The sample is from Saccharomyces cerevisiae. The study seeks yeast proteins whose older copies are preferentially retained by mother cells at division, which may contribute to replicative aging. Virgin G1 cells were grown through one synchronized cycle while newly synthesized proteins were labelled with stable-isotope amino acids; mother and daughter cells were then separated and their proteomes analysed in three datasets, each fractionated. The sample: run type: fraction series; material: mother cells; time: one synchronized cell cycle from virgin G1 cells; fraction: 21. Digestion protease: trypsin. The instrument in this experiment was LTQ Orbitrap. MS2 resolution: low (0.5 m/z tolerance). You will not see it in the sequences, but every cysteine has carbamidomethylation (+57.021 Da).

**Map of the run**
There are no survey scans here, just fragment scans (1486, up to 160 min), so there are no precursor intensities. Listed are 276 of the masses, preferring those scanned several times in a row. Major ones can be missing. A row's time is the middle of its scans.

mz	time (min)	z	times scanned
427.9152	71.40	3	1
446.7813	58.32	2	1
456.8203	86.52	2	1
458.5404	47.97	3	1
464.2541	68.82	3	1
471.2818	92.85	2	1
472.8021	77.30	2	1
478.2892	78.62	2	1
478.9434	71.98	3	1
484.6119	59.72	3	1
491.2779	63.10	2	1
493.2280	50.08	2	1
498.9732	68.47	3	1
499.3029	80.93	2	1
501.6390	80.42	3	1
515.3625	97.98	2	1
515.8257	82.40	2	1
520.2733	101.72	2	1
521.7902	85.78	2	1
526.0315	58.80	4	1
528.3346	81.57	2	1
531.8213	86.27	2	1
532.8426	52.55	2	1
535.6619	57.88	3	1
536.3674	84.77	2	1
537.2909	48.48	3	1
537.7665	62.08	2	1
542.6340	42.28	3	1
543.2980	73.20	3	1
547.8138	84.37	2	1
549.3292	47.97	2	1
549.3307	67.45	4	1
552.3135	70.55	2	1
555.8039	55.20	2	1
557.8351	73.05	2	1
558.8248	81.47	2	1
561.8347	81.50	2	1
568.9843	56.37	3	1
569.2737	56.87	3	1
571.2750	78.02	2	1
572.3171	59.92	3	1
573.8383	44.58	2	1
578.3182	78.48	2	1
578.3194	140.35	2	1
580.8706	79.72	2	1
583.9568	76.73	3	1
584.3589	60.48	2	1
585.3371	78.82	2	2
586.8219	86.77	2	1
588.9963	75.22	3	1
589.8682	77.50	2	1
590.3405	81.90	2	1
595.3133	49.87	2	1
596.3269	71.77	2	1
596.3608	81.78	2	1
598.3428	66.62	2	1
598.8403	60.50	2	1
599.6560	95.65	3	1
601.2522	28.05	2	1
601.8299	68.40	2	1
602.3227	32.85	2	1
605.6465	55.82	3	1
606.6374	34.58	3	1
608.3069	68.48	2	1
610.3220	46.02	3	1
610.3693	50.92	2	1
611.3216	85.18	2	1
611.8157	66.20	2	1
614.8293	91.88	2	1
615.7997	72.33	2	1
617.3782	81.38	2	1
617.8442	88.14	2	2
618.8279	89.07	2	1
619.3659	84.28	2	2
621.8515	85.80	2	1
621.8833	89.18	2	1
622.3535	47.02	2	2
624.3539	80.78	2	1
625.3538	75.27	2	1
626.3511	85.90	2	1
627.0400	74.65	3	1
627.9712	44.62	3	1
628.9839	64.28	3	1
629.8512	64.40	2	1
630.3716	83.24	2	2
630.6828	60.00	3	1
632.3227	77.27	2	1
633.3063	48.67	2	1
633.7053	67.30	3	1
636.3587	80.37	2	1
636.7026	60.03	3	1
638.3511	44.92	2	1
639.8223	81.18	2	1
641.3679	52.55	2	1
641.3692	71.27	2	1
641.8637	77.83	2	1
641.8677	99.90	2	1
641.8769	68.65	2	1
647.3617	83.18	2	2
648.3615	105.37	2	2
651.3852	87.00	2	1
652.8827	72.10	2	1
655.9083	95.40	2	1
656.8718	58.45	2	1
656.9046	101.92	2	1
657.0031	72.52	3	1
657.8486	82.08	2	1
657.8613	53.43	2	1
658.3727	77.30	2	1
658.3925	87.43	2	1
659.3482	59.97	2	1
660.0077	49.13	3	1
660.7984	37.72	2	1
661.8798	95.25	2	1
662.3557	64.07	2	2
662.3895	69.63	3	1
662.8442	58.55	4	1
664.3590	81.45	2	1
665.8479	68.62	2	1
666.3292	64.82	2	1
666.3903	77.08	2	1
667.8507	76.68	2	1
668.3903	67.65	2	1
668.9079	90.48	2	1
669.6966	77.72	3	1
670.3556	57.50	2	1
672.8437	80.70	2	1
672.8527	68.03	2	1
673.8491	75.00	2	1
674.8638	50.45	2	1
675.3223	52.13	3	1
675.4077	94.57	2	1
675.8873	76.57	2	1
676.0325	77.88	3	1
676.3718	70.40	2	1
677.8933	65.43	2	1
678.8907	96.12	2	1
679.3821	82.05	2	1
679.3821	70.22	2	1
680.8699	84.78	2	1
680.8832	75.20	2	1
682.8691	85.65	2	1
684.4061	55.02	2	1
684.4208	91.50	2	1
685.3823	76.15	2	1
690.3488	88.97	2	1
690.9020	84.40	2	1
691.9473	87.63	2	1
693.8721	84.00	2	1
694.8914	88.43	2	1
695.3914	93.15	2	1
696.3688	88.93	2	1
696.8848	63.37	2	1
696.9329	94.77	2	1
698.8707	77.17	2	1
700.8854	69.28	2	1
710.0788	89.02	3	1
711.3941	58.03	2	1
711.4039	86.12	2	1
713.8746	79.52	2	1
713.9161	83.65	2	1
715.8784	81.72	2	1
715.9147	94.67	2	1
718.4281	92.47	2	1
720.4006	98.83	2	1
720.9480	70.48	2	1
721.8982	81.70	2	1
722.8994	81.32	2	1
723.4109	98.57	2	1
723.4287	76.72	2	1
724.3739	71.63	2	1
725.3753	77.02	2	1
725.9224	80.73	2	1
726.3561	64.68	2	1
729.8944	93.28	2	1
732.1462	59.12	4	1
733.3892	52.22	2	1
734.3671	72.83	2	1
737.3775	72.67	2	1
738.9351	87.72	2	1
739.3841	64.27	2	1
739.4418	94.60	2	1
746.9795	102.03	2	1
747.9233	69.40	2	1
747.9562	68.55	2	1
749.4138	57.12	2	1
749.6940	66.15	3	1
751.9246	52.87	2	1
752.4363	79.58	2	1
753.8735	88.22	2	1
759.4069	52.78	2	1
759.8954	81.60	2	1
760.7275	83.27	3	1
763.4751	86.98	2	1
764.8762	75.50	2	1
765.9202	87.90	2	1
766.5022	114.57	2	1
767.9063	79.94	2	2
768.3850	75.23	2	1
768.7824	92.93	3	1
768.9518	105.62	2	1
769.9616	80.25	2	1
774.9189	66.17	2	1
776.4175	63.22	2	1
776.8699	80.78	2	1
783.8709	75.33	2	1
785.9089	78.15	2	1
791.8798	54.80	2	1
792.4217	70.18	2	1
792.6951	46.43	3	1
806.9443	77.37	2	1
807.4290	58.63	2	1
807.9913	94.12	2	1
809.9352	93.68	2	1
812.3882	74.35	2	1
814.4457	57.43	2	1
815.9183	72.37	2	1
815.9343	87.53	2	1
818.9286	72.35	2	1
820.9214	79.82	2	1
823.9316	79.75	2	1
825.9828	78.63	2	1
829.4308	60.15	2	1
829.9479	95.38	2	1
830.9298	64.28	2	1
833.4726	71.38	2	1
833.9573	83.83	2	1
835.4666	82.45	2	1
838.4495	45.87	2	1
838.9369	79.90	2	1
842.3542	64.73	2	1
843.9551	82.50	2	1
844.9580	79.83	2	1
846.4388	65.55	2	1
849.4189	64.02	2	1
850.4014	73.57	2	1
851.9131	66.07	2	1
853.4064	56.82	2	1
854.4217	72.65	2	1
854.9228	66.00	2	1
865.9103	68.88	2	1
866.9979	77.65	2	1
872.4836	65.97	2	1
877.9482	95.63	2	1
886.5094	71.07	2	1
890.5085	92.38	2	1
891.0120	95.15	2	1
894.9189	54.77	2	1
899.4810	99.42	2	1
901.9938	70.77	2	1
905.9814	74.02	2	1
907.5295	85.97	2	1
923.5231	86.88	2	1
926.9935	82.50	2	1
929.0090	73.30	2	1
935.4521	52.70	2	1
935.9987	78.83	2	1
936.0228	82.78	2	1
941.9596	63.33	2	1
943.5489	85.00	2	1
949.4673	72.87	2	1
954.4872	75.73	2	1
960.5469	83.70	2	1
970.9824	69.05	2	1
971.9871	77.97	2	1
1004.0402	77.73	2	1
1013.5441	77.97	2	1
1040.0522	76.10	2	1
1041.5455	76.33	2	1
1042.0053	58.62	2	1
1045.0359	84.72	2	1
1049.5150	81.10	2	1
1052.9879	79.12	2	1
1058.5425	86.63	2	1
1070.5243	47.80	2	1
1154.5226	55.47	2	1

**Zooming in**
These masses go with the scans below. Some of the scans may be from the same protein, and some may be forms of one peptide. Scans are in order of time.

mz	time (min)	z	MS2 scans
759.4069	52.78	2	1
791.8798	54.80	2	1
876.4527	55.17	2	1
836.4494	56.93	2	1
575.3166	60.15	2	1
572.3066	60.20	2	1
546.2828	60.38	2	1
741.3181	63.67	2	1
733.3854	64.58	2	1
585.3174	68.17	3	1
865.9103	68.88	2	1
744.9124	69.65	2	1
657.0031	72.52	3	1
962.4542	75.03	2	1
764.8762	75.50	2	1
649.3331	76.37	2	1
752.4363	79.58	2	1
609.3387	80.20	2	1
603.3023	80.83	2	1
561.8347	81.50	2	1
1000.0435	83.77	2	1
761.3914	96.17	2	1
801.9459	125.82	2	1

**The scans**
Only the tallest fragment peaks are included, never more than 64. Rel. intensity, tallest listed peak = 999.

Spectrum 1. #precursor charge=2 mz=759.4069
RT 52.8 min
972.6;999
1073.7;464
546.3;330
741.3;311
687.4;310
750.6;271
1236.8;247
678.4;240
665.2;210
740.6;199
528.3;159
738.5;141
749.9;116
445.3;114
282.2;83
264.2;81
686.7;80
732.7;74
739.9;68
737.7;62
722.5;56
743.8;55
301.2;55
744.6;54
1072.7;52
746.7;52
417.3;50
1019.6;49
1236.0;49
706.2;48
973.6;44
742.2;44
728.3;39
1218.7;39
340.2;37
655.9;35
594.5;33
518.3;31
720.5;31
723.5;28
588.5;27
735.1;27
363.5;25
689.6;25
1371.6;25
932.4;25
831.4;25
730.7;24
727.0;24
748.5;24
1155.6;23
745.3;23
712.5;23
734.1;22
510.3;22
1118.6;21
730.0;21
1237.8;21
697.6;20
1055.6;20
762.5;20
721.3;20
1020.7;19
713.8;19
Assigned peaks: {"363.5": "y3 +PLK[Label:13C(6)]", "594.5": "y6 +GSS", "665.2": "y7 +A", "762.5": "y8 +P", "972.6": "y10 +PI", "1073.7": "y11 +T", "1236.8": "y12 +Y", "687.4": "y13 2+ +H", "282.2": "b3 +SGH", "445.3": "b4 +Y", "546.3": "b5 +T", "1155.6": "b12", "1055.6": "y11-H2O", "1218.7": "y12-H2O", "678.4": "y13-H2O 2+", "264.2": "b3-H2O", "528.3": "b5-H2O", "738.5": "b7-H2O", "417.3": "a4", "518.3": "a5", "750.6": "precursor-H2O 2+", "973.6": "y10 M+1", "1237.8": "y12 M+1"}
Putative peptide: SGHYTPIPAGSSPLK[Label:13C(6)]
Assignment confidence: 99%
Other contenders: none found

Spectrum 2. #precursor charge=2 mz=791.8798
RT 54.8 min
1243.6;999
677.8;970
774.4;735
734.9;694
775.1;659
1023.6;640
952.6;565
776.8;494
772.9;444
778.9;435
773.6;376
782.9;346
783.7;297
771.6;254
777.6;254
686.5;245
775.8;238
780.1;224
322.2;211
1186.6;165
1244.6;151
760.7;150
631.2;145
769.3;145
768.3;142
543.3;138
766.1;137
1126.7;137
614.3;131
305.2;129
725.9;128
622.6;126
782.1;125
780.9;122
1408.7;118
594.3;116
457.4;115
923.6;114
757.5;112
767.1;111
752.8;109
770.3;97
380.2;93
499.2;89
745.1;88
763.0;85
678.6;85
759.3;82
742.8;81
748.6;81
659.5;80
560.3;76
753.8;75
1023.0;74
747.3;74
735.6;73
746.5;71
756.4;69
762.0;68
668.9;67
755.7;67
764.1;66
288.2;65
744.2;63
Assigned peaks: {"457.4": "y3 +YLR[Label:13C(6)]", "594.3": "y4 +H", "952.6": "y7 +CPT", "1023.6": "y8 +A", "1186.6": "y9 +Y", "1243.6": "y10 +G", "622.6": "y10 2+", "686.5": "y11 2+ +Q", "734.9": "y12 2+ +P", "560.3": "b5", "631.2": "b6 +A", "1126.7": "b10", "322.2": "b3-H2O", "380.2": "b4-NH3", "543.3": "b5-NH3", "614.3": "b6-NH3", "782.9": "precursor-H2O 2+", "1244.6": "y10 M+1"}
Putative peptide: NPQGYACPTHYLR[Label:13C(6)]
Assignment confidence: 99%
Other contenders: none found

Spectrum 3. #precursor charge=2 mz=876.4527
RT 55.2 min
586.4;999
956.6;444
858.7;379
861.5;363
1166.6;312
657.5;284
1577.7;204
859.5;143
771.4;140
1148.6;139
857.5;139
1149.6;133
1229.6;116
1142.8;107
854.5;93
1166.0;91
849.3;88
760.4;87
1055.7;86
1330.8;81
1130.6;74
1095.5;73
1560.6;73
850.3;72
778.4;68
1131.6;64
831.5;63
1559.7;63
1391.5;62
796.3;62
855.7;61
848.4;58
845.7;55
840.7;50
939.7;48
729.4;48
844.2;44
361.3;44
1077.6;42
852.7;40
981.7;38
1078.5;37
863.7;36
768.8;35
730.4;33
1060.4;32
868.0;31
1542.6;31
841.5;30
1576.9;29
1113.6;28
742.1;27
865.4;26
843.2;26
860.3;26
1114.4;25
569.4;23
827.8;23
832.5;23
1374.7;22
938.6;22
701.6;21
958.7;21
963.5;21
Assigned peaks: no ion series assigned
Putative peptide: no confident match

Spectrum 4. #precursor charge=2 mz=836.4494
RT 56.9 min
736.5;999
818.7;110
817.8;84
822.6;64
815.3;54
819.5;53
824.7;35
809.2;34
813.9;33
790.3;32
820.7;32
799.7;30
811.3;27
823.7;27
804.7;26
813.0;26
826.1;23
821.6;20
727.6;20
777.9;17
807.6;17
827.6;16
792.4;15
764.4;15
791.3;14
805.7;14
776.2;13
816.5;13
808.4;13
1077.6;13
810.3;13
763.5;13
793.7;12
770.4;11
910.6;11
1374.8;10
Assigned peaks: {"790.3": "y7", "736.5": "y14 2+", "791.3": "y7 M+1"}
Putative peptide: SIPPVTSSIQAQQSTK
Assignment confidence: 90%
Other contenders: none found

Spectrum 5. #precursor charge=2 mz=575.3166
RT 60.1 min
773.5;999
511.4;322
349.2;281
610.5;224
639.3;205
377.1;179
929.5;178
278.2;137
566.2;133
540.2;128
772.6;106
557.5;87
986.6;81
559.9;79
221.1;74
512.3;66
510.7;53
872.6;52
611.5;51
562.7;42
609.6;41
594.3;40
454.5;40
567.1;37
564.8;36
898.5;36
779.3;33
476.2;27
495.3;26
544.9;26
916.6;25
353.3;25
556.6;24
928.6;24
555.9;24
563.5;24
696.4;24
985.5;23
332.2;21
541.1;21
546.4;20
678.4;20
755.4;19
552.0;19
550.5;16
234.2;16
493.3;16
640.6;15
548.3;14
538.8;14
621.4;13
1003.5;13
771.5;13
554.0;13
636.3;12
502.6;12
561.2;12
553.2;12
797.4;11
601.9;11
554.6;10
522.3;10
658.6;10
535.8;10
Assigned peaks: {"353.3": "y3 +LSK[Label:13C(6)]", "454.5": "y4 +T", "511.4": "y5 +G", "610.5": "y6 +V", "773.5": "y7 +Y", "872.6": "y8 +V", "929.5": "y9 +G", "986.6": "y10 +G", "221.1": "b2 +YG", "278.2": "b3 +G", "377.1": "b4 +V", "540.2": "b5 +Y", "639.3": "b6 +V", "696.4": "b7 +G", "797.4": "b8 +T", "349.2": "a4", "566.2": "precursor-H2O 2+", "541.1": "b5 M+1"}
Putative peptide: YGGVYVGTLSK[Label:13C(6)]
Assignment confidence: 99%
Other contenders: none found

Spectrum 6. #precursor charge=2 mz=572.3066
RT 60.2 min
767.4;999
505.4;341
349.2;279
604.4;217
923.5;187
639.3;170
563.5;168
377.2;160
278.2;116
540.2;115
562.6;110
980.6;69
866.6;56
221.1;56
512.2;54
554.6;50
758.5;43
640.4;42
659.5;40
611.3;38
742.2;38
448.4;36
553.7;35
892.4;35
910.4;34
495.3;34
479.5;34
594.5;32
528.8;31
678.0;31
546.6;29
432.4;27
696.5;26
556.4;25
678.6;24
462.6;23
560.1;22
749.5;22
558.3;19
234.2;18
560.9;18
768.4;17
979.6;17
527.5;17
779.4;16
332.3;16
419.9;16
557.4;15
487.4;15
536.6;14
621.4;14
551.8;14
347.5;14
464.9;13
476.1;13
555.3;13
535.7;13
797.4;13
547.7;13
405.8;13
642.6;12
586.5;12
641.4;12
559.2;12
Against scan 5, this peptide measures about 6.02 Da lighter. Recurring here: scan 5's b2, b3, b4, b5, b6 and b7. Shifted by that mass: that scan's y4 to 448.4, y5 to 505.4, y6 to 604.4, y7 to 767.4, y8 to 866.6.
Assigned peaks: {"448.4": "y4", "505.4": "y5 +G", "604.4": "y6 +V", "767.4": "y7 +Y", "866.6": "y8 +V", "923.5": "y9 +G", "980.6": "y10 +G", "221.1": "b2 +YG", "278.2": "b3 +G", "377.2": "b4 +V", "540.2": "b5 +Y", "639.3": "b6 +V", "696.5": "b7 +G", "910.4": "b9 +TL", "749.5": "y7-H2O", "892.4": "b9-H2O", "349.2": "a4", "611.3": "a6", "563.5": "precursor-H2O 2+", "640.4": "b6 M+1", "768.4": "y7 M+1"}
Putative peptide: YGGVYVGTLSK
Assignment confidence: 99%
Other contenders: none found

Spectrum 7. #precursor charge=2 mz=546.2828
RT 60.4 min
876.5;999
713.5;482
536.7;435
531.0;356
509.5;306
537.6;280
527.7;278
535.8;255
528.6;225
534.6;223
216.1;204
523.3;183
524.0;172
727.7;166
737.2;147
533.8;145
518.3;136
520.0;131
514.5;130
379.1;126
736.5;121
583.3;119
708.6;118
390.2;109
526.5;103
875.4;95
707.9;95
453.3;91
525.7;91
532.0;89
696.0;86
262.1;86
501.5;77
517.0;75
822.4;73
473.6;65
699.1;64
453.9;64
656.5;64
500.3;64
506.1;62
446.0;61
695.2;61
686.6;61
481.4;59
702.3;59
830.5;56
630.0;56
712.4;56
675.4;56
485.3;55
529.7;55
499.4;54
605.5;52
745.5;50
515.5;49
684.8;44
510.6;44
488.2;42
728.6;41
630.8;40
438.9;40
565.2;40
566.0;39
Assigned peaks: {"509.5": "y4", "656.5": "y5 +F", "713.5": "y6 +G", "876.5": "y7 +Y", "216.1": "b2 +SQ", "379.1": "b3 +Y", "583.3": "b5 +GF", "565.2": "b5-H2O", "510.6": "y4 M+1"}
Putative peptide: SQYGFLQSR[Label:13C(6)]
Assignment confidence: 98%
Other contenders: none found

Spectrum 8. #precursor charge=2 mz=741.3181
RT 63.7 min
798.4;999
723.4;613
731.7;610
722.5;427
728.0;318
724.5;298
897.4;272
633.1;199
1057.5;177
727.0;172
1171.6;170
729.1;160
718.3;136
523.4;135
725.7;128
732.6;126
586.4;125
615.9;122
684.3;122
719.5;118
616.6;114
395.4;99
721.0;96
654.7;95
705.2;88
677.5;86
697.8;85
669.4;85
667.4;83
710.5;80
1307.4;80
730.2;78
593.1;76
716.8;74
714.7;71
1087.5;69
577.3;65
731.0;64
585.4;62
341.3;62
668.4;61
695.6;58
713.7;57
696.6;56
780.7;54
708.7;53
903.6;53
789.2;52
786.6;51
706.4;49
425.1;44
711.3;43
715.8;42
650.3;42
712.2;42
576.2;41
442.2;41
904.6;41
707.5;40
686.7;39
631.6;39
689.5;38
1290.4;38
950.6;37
Assigned peaks: {"395.4": "y3 +GYR", "523.4": "y4 +Q", "798.4": "y7 +GSM", "897.4": "y8 +V", "1057.5": "y9 +C", "1171.6": "y10 +N", "586.4": "y10 2+", "425.1": "b3 +FYN", "585.4": "b4 +C", "684.3": "b5 +V", "1087.5": "b9", "1307.4": "b11 +GY", "667.4": "b5-NH3", "723.4": "b6-H2O", "1290.4": "b11-NH3", "724.5": "b6-H2O M+1"}
Putative peptide: FYNCVGSMQGYR
Assignment confidence: 99%
Other contenders: none found

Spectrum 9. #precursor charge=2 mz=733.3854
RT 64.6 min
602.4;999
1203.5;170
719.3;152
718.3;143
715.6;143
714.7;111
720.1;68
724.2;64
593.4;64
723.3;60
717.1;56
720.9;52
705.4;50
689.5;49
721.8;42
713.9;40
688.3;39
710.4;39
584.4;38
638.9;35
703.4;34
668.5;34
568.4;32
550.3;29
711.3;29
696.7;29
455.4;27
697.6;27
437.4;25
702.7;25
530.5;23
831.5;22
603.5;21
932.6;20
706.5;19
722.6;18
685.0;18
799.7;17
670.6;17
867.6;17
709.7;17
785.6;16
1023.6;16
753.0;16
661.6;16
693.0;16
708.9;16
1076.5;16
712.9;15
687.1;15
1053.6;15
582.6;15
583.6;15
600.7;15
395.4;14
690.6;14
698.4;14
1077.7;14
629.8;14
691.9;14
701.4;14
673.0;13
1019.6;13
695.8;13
Assigned peaks: {"668.5": "y6", "831.5": "y7 +Y", "1203.5": "y11", "602.4": "y11 2+"}
Putative peptide: YVPSSTYSSVTLR[Label:13C(6)]
Assignment confidence: 99%
Other contenders: none found

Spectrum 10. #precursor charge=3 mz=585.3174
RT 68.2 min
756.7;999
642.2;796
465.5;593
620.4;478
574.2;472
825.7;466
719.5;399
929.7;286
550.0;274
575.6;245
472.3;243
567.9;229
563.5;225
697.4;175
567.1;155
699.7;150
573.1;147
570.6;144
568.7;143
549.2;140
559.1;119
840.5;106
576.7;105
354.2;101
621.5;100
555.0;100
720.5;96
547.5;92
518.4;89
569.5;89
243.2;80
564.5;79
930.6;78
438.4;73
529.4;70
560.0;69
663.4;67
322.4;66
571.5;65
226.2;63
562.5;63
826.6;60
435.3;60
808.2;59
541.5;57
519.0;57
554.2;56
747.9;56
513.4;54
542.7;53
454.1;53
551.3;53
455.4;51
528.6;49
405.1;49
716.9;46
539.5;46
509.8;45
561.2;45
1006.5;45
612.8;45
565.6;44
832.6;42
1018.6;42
Assigned peaks: {"322.4": "y2 +FR", "435.3": "y3 +I", "563.5": "y4 +Q", "620.4": "y5 +G", "719.5": "y6 +V", "832.6": "y7 +I", "929.7": "y8 +P", "465.5": "y8 2+", "529.4": "y9 2+ +K", "642.2": "y11 2+ +PQ", "699.7": "y12 2+ +D", "756.7": "y13 2+ +N", "547.5": "y14 3+ +Q", "243.2": "b2 +NQ", "472.3": "b4 +ND", "697.4": "b6 +PQ", "825.7": "b7 +K", "518.4": "b9 2+ +PI", "567.9": "b10 2+ +V", "716.9": "b13 2+ +GQI", "226.2": "b2-NH3", "559.1": "b10-H2O 2+", "564.5": "y4 M+1", "621.5": "y5 M+1", "720.5": "y6 M+1", "826.6": "b7 M+1", "930.6": "y8 M+1"}
Putative peptide: NQNDPQKPIVGQIFR
Assignment confidence: 99%
Other contenders: none found

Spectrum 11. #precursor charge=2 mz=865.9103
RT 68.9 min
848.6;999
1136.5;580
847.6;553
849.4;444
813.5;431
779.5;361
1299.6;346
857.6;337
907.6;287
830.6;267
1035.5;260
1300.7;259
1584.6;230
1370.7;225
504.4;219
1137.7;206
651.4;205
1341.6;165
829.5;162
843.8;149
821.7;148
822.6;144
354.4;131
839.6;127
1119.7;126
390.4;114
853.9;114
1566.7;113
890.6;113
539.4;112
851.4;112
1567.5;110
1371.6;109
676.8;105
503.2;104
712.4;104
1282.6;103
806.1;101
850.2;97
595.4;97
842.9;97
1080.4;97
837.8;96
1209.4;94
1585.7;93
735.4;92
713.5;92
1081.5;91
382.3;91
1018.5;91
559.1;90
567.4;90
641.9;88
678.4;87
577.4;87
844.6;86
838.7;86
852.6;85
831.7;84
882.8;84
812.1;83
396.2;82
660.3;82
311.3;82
Assigned peaks: {"390.4": "y3 +GWK", "504.4": "y4 +N", "651.4": "y5 +F", "779.5": "y6 +Q", "907.6": "y7 +Q", "1035.5": "y8 +Q", "1136.5": "y9 +T", "1299.6": "y10 +Y", "1370.7": "y11 +A", "735.4": "y12 2+ +V", "595.4": "b6", "1080.4": "b10", "1341.6": "b12 +FN", "1584.6": "b14 +GW", "1018.5": "y8-NH3", "1282.6": "y10-NH3", "813.5": "y14-H2O 2+", "577.4": "b6-H2O", "678.4": "b7-H2O", "1209.4": "b11-H2O", "1566.7": "b14-H2O", "567.4": "a6", "1137.7": "y9 M+1", "1300.7": "y10 M+1", "1371.6": "y11 M+1", "1567.5": "b14-H2O M+1", "1585.7": "b14 M+1"}
Putative peptide: SSSVAYTQQQFNGWK
Assignment confidence: 99%
Other contenders: none found

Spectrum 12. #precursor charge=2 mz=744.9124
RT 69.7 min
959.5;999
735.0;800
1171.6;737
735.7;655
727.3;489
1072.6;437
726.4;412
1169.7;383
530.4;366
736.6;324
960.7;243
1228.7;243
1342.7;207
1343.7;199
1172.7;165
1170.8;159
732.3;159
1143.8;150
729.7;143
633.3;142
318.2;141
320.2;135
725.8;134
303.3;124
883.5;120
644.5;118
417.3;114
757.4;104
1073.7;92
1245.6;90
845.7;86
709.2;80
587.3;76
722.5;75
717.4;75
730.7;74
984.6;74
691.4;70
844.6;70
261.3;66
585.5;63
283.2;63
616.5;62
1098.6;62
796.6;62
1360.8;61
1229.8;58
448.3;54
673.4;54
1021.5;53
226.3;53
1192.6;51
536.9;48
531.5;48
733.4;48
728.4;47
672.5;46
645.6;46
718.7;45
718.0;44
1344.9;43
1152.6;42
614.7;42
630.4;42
Assigned peaks: {"261.3": "y2 +NK", "318.2": "y3 +G", "530.4": "y5 +IV", "732.3": "y7 +SD", "845.7": "y8 +L", "1072.6": "y10 +QV", "1169.7": "y11 +P", "585.5": "y11 2+", "320.2": "b2 +YR", "644.5": "b5 +PQV", "757.4": "b6 +L", "844.6": "b7 +S", "959.5": "b8 +D", "1171.6": "b10 +IV", "1228.7": "b11 +G", "1342.7": "b12 +N", "1152.6": "y11-NH3", "616.5": "a5", "417.3": "y4 or b3", "531.5": "y5 M+1", "645.6": "b5 M+1", "733.4": "y7 M+1", "960.7": "b8 M+1", "1073.7": "y10 M+1", "1170.8": "y11 M+1", "1172.7": "b10 M+1", "1229.8": "b11 M+1", "1343.7": "b12 M+1"}
Putative peptide: YRPQVLSDIVGNK
Assignment confidence: 98%
Other contenders: none found

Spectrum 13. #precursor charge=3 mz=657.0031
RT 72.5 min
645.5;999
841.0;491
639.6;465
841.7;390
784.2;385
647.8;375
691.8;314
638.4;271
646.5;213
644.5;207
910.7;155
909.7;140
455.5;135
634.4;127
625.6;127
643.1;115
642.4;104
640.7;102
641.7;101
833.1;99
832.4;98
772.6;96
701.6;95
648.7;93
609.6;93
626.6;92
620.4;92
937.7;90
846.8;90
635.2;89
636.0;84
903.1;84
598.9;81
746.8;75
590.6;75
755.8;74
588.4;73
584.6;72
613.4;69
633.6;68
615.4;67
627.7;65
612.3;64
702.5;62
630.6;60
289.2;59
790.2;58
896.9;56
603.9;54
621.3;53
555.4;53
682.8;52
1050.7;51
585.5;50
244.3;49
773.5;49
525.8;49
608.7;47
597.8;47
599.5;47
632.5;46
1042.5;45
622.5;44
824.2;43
Assigned peaks: {"244.3": "y4 2+", "701.6": "y6 +IT", "772.6": "y7 +A", "909.7": "y8 +H", "598.9": "y11 2+ +STV", "784.2": "y15 2+", "841.0": "y16 2+ +N", "289.2": "b2 +CQ", "642.4": "b6-NH3", "1042.5": "b10-H2O", "846.8": "b16-H2O 2+", "903.1": "b17-H2O 2+", "455.5": "y8 2+ or y13-H2O 3+", "691.8": "y13 2+ or b13 2+"}
Putative peptide: CQNGQANSTVHAITNIIK
Assignment confidence: 99%
Other contenders: none found

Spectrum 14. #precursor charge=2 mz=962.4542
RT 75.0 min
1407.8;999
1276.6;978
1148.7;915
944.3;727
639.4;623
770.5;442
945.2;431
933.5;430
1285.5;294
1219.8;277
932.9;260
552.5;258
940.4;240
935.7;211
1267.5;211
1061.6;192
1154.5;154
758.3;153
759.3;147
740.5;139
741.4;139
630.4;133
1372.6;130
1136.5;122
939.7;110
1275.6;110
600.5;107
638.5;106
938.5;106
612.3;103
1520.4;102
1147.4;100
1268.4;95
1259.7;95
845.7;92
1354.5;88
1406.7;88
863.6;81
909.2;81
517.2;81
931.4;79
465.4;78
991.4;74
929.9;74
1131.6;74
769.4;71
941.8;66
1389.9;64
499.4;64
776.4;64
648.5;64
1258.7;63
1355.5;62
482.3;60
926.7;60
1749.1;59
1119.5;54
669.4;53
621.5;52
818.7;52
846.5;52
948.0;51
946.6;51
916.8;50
Assigned peaks: {"465.4": "y4", "552.5": "y5 +S", "639.4": "y6 +S", "770.5": "y7 +M", "933.5": "y8 +Y", "1061.6": "y9 +Q", "1148.7": "y10 +S", "1219.8": "y11 +A", "1276.6": "y12 +G", "1407.8": "y13 +M", "517.2": "b5", "648.5": "b6 +M", "776.4": "b8 +GA", "863.6": "b9 +S", "991.4": "b10 +Q", "1154.5": "b11 +Y", "1285.5": "b12 +M", "1372.6": "b13 +S", "621.5": "y6-H2O", "1131.6": "y10-NH3", "1258.7": "y12-H2O", "1259.7": "y12-NH3", "1389.9": "y13-H2O", "499.4": "b5-H2O", "630.4": "b6-H2O", "758.3": "b8-H2O", "1136.5": "b11-H2O", "1267.5": "b12-H2O", "1354.5": "b13-H2O", "1268.4": "b12-H2O M+1"}
Putative peptide: TNSTIMGASQYMSSNGLR[Label:13C(6)]
Assignment confidence: 99%
Other contenders: none found

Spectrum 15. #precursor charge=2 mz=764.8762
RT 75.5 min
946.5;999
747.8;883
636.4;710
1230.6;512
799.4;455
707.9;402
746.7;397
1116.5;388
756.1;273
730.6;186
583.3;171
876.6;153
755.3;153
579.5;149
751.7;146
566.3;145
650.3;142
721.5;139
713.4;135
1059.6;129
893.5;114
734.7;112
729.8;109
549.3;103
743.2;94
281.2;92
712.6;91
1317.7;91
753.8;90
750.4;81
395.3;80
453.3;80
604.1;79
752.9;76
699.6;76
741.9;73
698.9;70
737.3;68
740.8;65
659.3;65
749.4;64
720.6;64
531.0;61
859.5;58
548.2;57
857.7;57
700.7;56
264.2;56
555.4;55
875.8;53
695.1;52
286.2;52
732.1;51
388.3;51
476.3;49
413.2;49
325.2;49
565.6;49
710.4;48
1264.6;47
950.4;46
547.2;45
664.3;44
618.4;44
Assigned peaks: {"395.3": "y3 +FTK", "579.5": "y5 +PS", "636.4": "y6 +G", "799.4": "y7 +Y", "946.5": "y8 +F", "1059.6": "y9 +I", "1116.5": "y10 +G", "1230.6": "y11 +N", "1317.7": "y12 +S", "659.3": "y12 2+", "707.9": "y13 2+ +P", "413.2": "b4", "583.3": "b6 +GI", "893.5": "b8 +FY", "950.4": "b9 +G", "618.4": "y6-H2O", "698.9": "y13-H2O 2+", "281.2": "b3-H2O", "453.3": "b5-NH3", "566.3": "b6-NH3", "713.4": "b7-NH3", "1264.6": "b12-NH3", "555.4": "a6", "756.1": "precursor-H2O 2+"}
Putative peptide: NPSNGIFYGPSFTK
Assignment confidence: 99%
Other contenders: none found

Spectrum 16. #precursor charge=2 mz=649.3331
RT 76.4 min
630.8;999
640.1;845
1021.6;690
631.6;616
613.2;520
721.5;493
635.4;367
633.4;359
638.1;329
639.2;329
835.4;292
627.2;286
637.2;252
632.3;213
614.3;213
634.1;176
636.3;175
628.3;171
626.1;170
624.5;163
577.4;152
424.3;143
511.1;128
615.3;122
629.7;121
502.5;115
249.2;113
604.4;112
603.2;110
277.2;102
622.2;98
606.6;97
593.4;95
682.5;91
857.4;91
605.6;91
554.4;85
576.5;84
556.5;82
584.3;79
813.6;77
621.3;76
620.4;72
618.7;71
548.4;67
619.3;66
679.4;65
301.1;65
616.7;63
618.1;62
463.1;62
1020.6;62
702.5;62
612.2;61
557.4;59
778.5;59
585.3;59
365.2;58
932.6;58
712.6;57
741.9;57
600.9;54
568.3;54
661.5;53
Assigned peaks: {"424.3": "y3 +YNK", "624.5": "y5 +TV", "721.5": "y6 +P", "835.4": "y7 +N", "1021.6": "y8 +W", "277.2": "b2 +YL", "577.4": "b4 +WN", "502.5": "y8-H2O 2+", "857.4": "b7-NH3", "1020.6": "b8-NH3", "249.2": "a2", "640.1": "precursor-H2O 2+"}
Putative peptide: YLWNPTVYNK
Assignment confidence: 99%
Other contenders: none found

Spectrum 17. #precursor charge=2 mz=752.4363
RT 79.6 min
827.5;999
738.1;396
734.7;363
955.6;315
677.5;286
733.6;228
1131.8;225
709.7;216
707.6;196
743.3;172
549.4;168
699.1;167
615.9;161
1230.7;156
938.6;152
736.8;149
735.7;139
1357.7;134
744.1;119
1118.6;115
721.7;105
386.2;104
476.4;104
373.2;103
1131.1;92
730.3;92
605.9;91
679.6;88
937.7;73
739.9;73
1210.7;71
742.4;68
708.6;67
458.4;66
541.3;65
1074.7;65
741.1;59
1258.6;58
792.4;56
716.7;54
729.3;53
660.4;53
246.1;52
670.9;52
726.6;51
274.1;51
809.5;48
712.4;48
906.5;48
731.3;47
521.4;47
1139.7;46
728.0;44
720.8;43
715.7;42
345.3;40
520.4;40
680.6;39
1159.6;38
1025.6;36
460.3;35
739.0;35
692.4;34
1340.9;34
Assigned peaks: no ion series assigned
Putative peptide: no confident match

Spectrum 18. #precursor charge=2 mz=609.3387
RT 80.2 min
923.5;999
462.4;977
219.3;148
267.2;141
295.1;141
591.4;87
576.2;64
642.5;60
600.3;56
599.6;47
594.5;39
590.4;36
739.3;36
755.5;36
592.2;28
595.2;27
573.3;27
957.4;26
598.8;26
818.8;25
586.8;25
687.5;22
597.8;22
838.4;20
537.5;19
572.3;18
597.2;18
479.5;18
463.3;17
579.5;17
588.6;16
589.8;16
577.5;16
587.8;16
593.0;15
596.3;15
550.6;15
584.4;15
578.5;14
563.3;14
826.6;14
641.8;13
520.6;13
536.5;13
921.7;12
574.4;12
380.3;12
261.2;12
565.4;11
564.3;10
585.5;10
Assigned peaks: {"267.2": "y2 +NK[Label:13C(6)]", "642.5": "y5 +YVL", "755.5": "y6 +I", "923.5": "y8 +PA", "462.4": "y8 2+", "295.1": "b2 +YM", "576.2": "b5 +PAI", "739.3": "b6 +Y", "838.4": "b7 +V", "600.3": "precursor-H2O 2+"}
Putative peptide: YMPAIYVLNK[Label:13C(6)]
Assignment confidence: 99%
Other contenders: none found

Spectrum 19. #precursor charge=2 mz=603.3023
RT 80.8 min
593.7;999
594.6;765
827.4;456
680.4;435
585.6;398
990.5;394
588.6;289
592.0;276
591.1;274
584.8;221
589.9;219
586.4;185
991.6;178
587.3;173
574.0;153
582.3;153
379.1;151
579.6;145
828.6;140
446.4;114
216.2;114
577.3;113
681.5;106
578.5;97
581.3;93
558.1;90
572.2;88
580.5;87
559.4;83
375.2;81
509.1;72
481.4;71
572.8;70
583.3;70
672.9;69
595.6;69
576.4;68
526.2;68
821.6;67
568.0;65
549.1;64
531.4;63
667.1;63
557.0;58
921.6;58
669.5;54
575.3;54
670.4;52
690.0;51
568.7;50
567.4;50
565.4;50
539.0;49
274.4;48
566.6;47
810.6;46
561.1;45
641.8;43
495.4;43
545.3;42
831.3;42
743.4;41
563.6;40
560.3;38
Assigned peaks: {"274.4": "y2 +VR", "375.2": "y3 +T", "446.4": "y4 +A", "680.4": "y6 +SF", "827.4": "y7 +F", "990.5": "y8 +Y", "216.2": "b2 +TN", "379.1": "b3 +Y", "526.2": "b4 +F", "831.3": "b7 +SFA", "576.4": "y5-NH3", "743.4": "b6-NH3", "681.5": "y6 M+1", "828.6": "y7 M+1", "991.6": "y8 M+1"}
Putative peptide: TNYFSFATVR
Assignment confidence: 99%
Other contenders: none found

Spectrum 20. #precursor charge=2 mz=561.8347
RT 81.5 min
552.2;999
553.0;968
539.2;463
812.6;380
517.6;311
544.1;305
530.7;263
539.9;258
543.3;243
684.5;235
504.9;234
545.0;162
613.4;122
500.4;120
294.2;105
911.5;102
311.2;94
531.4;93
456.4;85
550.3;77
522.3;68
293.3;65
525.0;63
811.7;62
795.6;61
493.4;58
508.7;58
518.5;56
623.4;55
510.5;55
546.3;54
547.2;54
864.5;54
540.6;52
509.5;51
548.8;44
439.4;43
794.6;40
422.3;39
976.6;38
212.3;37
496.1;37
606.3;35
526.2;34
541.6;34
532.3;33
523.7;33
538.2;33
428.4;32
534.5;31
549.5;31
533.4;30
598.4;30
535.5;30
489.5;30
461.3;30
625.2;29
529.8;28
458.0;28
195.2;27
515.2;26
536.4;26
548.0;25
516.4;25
Assigned peaks: {"500.4": "y4", "613.4": "y5 +I", "684.5": "y6 +A", "812.6": "y7 +Q", "911.5": "y8 +V", "456.4": "y8 2+", "504.9": "y9 2+ +P", "212.3": "b2 +NP", "311.2": "b3 +V", "439.4": "b4 +Q", "623.4": "b6 +AI", "794.6": "y7-H2O", "195.2": "b2-NH3", "293.3": "b3-H2O", "294.2": "b3-NH3", "422.3": "b4-NH3", "553.0": "precursor-H2O 2+"}
Putative peptide: NPVQAISLFK[Label:13C(6)]
Assignment confidence: 99%
Other contenders: none found

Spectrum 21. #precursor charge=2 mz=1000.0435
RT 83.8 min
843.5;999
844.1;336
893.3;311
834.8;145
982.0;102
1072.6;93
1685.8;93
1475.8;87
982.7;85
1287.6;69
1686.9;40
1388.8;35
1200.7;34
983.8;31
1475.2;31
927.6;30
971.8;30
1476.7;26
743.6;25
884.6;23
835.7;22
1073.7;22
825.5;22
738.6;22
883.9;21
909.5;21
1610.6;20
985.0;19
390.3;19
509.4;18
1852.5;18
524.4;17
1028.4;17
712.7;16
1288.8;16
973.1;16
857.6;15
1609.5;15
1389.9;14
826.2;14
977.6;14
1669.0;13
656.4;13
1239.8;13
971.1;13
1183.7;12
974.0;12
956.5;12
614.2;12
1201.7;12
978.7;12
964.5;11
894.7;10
Assigned peaks: {"893.3": "y16 2+", "1200.7": "y11-NH3", "1201.7": "y11-NH3 M+1"}
Putative peptide: VDFDSFASLLLTGKTTRK
Assignment confidence: 35%
Other contenders: LNEEEREQSLILELRK (20%); anything else (45%)

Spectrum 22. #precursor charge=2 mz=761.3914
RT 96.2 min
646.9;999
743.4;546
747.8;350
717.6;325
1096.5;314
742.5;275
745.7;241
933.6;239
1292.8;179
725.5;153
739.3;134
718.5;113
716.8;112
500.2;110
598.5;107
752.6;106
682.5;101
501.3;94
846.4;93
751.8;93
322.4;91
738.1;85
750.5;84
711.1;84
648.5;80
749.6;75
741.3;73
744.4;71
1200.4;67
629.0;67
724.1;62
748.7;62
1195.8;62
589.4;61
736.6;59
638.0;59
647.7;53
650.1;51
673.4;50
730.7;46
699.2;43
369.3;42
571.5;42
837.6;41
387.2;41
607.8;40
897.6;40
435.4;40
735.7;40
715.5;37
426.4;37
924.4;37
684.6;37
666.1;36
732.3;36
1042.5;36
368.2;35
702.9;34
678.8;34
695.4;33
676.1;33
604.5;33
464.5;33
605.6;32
Assigned peaks: {"322.4": "y2 +FR", "435.4": "y3 +I", "598.5": "y4 +Y", "745.7": "y5 +F", "846.4": "y6 +T", "933.6": "y7 +S", "1096.5": "y8 +Y", "1195.8": "y9 +V", "1292.8": "y10 +P", "646.9": "y10 2+", "682.5": "y11 2+ +A", "711.1": "y12 2+ +G", "426.4": "b5", "589.4": "b6 +Y", "571.5": "b6-H2O", "648.5": "a7", "752.6": "precursor-H2O 2+"}
Putative peptide: TGAPVYSTFYIFR
Assignment confidence: 99%
Other contenders: none found

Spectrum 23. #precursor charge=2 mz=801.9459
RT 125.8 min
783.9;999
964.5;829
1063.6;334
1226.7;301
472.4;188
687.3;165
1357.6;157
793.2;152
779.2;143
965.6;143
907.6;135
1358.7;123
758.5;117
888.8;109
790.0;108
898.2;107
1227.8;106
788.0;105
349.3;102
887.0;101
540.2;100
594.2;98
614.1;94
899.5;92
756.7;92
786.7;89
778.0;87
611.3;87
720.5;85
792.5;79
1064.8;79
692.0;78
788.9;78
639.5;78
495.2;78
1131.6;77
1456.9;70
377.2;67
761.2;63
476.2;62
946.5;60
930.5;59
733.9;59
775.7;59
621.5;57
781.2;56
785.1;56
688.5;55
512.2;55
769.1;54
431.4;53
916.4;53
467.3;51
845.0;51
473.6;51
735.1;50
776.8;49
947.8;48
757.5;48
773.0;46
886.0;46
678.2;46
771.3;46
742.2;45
Assigned peaks: no ion series assigned
Putative peptide: no reliable match

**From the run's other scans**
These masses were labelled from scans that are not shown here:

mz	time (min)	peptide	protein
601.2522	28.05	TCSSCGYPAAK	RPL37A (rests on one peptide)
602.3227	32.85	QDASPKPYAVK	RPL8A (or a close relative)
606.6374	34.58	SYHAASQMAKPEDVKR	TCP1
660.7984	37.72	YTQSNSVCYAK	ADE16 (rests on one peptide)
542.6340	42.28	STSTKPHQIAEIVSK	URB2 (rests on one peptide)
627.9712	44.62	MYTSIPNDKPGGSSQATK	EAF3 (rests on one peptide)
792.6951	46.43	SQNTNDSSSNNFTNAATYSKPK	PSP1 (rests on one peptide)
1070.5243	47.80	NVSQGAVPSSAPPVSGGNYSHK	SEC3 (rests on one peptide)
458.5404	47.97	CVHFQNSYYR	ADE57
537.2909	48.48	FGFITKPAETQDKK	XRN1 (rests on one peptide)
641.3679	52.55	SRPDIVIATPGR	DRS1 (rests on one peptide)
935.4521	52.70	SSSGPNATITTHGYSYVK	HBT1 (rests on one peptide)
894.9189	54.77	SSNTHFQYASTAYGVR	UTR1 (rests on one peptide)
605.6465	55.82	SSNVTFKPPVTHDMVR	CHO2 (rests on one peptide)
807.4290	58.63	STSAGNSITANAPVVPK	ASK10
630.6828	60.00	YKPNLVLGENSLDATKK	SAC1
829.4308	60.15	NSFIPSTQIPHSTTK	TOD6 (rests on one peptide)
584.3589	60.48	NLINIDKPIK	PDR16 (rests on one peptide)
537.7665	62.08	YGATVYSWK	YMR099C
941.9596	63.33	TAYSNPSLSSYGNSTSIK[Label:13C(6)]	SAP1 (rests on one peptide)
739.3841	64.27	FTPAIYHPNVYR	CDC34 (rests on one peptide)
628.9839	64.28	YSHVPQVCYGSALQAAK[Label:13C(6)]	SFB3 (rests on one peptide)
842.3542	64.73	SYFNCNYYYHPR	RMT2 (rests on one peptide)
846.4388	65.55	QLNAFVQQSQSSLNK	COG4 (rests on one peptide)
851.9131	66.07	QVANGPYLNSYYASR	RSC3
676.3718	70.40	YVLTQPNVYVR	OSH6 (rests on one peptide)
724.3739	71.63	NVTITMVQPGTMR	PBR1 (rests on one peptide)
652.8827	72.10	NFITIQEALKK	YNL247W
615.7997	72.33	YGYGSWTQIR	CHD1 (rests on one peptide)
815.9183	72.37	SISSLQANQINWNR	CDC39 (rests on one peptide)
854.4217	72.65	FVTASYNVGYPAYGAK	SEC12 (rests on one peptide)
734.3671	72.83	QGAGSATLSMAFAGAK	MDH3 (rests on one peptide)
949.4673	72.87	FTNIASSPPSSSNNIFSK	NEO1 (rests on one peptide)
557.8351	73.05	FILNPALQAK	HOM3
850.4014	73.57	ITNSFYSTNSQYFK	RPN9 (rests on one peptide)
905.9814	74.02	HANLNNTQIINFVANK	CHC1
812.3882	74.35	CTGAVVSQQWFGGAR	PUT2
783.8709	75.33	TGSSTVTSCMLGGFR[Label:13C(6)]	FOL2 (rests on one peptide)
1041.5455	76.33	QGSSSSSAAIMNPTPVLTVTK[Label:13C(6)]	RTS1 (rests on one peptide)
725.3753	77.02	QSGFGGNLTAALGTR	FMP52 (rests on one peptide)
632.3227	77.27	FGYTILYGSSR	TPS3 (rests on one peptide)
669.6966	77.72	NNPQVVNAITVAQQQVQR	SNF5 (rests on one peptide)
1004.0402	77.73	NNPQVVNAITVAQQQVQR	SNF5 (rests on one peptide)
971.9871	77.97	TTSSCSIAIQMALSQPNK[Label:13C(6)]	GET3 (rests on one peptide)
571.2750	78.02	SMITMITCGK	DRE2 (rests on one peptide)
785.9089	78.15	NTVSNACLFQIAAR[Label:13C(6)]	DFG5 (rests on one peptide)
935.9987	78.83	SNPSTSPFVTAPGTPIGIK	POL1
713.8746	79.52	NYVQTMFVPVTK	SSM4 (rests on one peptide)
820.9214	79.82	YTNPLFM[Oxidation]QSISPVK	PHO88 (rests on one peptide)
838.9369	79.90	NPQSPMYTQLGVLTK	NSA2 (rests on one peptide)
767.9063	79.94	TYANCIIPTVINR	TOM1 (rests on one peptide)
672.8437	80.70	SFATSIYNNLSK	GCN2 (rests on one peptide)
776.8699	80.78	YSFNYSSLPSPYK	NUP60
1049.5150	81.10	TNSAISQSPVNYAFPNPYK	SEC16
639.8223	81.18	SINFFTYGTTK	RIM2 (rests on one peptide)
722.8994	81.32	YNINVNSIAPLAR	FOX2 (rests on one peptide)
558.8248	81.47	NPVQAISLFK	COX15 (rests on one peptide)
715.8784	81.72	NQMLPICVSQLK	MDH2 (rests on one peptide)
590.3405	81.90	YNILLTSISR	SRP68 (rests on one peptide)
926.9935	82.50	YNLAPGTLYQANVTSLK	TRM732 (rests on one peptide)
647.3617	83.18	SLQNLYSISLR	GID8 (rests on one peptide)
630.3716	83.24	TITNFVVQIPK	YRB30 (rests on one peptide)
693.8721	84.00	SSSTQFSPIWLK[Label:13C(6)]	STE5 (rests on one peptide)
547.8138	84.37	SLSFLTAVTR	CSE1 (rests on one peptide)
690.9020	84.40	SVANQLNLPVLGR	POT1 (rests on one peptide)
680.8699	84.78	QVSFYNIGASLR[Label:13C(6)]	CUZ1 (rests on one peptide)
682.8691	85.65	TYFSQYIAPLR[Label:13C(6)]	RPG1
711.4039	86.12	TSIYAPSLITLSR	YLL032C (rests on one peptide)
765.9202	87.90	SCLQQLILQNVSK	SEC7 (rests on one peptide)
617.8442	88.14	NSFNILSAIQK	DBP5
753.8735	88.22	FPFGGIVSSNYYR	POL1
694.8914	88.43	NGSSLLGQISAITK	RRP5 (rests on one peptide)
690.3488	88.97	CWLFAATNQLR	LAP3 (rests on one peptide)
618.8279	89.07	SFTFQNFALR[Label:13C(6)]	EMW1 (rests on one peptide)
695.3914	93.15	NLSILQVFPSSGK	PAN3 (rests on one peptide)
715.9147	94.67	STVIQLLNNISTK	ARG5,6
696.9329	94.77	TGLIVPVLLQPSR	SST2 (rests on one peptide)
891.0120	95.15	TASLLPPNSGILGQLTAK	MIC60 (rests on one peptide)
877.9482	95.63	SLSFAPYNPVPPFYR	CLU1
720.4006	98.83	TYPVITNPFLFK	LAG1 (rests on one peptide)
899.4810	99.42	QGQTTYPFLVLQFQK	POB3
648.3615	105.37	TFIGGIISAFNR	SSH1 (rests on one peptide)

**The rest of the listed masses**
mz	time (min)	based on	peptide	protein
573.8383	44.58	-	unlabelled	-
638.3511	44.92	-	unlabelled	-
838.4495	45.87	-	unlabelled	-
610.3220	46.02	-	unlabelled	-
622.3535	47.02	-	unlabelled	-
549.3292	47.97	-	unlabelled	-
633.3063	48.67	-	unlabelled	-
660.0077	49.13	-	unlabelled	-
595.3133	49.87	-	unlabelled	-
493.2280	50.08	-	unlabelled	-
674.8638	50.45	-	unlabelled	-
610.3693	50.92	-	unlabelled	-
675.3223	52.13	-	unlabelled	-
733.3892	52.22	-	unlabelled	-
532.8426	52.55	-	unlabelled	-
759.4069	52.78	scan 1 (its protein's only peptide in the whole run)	SGHYTPIPAGSSPLK[Label:13C(6)]	CBF5 (rests on one peptide)
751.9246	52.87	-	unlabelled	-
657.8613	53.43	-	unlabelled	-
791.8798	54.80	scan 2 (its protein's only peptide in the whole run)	NPQGYACPTHYLR[Label:13C(6)]	MXR1 (rests on one peptide)
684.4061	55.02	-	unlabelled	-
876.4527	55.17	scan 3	unlabelled	-
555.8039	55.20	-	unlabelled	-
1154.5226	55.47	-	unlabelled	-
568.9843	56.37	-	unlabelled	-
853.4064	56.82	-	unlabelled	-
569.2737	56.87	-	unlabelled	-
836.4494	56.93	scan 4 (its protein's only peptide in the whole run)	SIPPVTSSIQAQQSTK	AIM3 (rests on one peptide)
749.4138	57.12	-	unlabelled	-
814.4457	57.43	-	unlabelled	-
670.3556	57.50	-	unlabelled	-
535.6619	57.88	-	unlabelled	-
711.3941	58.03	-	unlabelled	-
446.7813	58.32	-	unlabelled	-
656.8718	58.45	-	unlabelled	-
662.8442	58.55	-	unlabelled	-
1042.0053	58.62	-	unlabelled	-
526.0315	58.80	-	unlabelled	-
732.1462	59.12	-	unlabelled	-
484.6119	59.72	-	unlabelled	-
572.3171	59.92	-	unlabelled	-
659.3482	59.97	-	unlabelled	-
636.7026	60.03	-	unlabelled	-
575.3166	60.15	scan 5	YGGVYVGTLSK[Label:13C(6)]	PDC1 (or a close relative)
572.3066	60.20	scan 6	YGGVYVGTLSK	PDC1 (or a close relative)
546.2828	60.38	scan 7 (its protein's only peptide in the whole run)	SQYGFLQSR[Label:13C(6)]	NMD5 (rests on one peptide)
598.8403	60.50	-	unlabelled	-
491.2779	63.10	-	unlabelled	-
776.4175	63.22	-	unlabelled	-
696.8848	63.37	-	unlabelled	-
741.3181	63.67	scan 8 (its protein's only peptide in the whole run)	FYNCVGSMQGYR	PTC4 (rests on one peptide)
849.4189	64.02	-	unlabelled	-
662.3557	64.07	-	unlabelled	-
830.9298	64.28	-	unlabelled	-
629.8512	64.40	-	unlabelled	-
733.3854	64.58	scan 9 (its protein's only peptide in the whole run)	YVPSSTYSSVTLR[Label:13C(6)]	SPC98 (rests on one peptide)
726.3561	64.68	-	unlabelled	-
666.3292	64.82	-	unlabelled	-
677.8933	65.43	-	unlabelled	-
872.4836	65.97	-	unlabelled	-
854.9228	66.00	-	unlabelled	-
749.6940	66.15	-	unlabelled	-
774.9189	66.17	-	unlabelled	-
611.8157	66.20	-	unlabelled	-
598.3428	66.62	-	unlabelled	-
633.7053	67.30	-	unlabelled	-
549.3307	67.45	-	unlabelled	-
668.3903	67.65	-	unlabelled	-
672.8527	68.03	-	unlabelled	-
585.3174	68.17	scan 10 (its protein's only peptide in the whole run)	NQNDPQKPIVGQIFR	RSC2 (rests on one peptide)
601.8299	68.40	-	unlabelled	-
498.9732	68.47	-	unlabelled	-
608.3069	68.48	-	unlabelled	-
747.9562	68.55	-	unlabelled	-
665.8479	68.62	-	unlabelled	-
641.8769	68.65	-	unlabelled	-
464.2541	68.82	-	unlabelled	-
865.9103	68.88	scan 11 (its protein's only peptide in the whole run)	SSSVAYTQQQFNGWK	SPO14 (rests on one peptide)
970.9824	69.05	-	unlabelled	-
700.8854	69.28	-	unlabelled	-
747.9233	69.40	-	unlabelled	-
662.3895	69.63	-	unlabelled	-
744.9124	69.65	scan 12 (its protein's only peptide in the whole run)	YRPQVLSDIVGNK	RFC4 (rests on one peptide)
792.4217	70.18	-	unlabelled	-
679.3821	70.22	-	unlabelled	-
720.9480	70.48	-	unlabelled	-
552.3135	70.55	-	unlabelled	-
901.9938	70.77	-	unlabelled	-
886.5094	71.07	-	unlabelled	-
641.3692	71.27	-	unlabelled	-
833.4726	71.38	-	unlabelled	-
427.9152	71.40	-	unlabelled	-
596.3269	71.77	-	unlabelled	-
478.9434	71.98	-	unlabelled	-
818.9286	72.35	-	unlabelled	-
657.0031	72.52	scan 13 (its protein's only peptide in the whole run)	CQNGQANSTVHAITNIIK	CRC1 (rests on one peptide)
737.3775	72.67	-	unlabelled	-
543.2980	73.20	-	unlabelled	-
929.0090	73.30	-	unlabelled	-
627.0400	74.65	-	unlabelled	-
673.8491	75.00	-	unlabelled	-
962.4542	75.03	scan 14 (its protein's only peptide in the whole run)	TNSTIMGASQYMSSNGLR[Label:13C(6)]	NGR1 (rests on one peptide)
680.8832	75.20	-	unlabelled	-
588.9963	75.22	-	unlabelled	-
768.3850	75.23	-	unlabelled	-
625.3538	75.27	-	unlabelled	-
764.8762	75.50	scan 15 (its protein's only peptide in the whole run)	NPSNGIFYGPSFTK	SIR2 (rests on one peptide)
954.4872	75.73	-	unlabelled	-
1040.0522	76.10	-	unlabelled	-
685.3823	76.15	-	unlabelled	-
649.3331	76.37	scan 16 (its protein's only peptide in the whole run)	YLWNPTVYNK	MTF1 (rests on one peptide)
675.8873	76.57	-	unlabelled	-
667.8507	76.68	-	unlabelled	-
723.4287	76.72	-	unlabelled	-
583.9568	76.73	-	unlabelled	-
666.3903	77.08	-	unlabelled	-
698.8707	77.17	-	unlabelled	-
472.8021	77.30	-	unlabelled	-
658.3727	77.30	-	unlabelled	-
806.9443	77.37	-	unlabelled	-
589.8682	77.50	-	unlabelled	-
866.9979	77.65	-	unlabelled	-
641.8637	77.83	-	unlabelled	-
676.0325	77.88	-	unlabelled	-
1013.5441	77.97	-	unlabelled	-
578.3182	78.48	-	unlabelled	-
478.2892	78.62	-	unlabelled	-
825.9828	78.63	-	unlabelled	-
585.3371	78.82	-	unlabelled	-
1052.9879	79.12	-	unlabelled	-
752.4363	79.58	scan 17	unlabelled	-
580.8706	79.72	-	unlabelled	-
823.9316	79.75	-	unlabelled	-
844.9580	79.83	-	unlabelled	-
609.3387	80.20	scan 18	YMPAIYVLNK[Label:13C(6)]	RBG1
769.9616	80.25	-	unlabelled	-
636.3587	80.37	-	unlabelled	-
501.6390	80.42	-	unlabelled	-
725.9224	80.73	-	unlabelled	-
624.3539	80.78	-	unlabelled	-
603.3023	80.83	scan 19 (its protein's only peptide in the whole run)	TNYFSFATVR	GPI1 (rests on one peptide)
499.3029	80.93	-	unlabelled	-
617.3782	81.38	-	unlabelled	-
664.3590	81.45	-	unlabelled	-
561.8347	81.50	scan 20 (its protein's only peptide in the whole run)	NPVQAISLFK[Label:13C(6)]	COX15 (rests on one peptide)
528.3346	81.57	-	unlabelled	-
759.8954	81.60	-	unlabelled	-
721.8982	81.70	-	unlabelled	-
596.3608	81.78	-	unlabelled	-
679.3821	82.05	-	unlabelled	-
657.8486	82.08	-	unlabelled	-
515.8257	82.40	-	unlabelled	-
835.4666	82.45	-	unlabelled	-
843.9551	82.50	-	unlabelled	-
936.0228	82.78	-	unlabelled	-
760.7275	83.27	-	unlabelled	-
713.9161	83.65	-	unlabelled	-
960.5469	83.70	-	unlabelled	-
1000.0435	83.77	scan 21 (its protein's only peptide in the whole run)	VDFDSFASLLLTGKTTRK (only a guess)	SCD5, if the peptide is right (rests on one peptide)
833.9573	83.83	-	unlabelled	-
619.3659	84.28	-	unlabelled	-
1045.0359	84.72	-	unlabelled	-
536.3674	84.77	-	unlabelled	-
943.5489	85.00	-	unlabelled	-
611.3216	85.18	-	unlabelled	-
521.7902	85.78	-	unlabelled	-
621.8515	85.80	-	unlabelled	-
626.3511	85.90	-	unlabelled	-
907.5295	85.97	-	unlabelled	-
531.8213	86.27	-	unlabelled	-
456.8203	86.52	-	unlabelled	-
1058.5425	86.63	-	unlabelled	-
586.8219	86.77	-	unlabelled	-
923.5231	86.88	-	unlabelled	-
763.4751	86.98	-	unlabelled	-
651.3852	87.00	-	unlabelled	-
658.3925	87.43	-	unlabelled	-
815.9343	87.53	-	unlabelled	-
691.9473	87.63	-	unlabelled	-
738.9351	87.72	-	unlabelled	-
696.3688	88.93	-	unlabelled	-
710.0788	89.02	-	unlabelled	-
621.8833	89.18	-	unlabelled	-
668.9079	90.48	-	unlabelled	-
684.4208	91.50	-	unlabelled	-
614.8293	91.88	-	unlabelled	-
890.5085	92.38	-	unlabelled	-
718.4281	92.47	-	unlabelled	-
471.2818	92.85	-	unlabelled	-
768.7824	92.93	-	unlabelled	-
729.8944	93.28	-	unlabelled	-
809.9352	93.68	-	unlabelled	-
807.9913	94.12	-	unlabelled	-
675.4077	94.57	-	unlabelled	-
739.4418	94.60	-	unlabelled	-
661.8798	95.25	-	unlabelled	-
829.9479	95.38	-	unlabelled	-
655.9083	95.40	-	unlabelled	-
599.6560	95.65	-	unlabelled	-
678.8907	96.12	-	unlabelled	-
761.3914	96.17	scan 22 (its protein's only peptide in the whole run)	TGAPVYSTFYIFR	PDE1 (rests on one peptide)
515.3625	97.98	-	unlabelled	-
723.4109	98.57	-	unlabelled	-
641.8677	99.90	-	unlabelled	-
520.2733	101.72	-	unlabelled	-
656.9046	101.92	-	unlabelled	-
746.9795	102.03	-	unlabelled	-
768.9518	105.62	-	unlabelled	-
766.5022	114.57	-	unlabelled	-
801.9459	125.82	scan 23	unlabelled	-
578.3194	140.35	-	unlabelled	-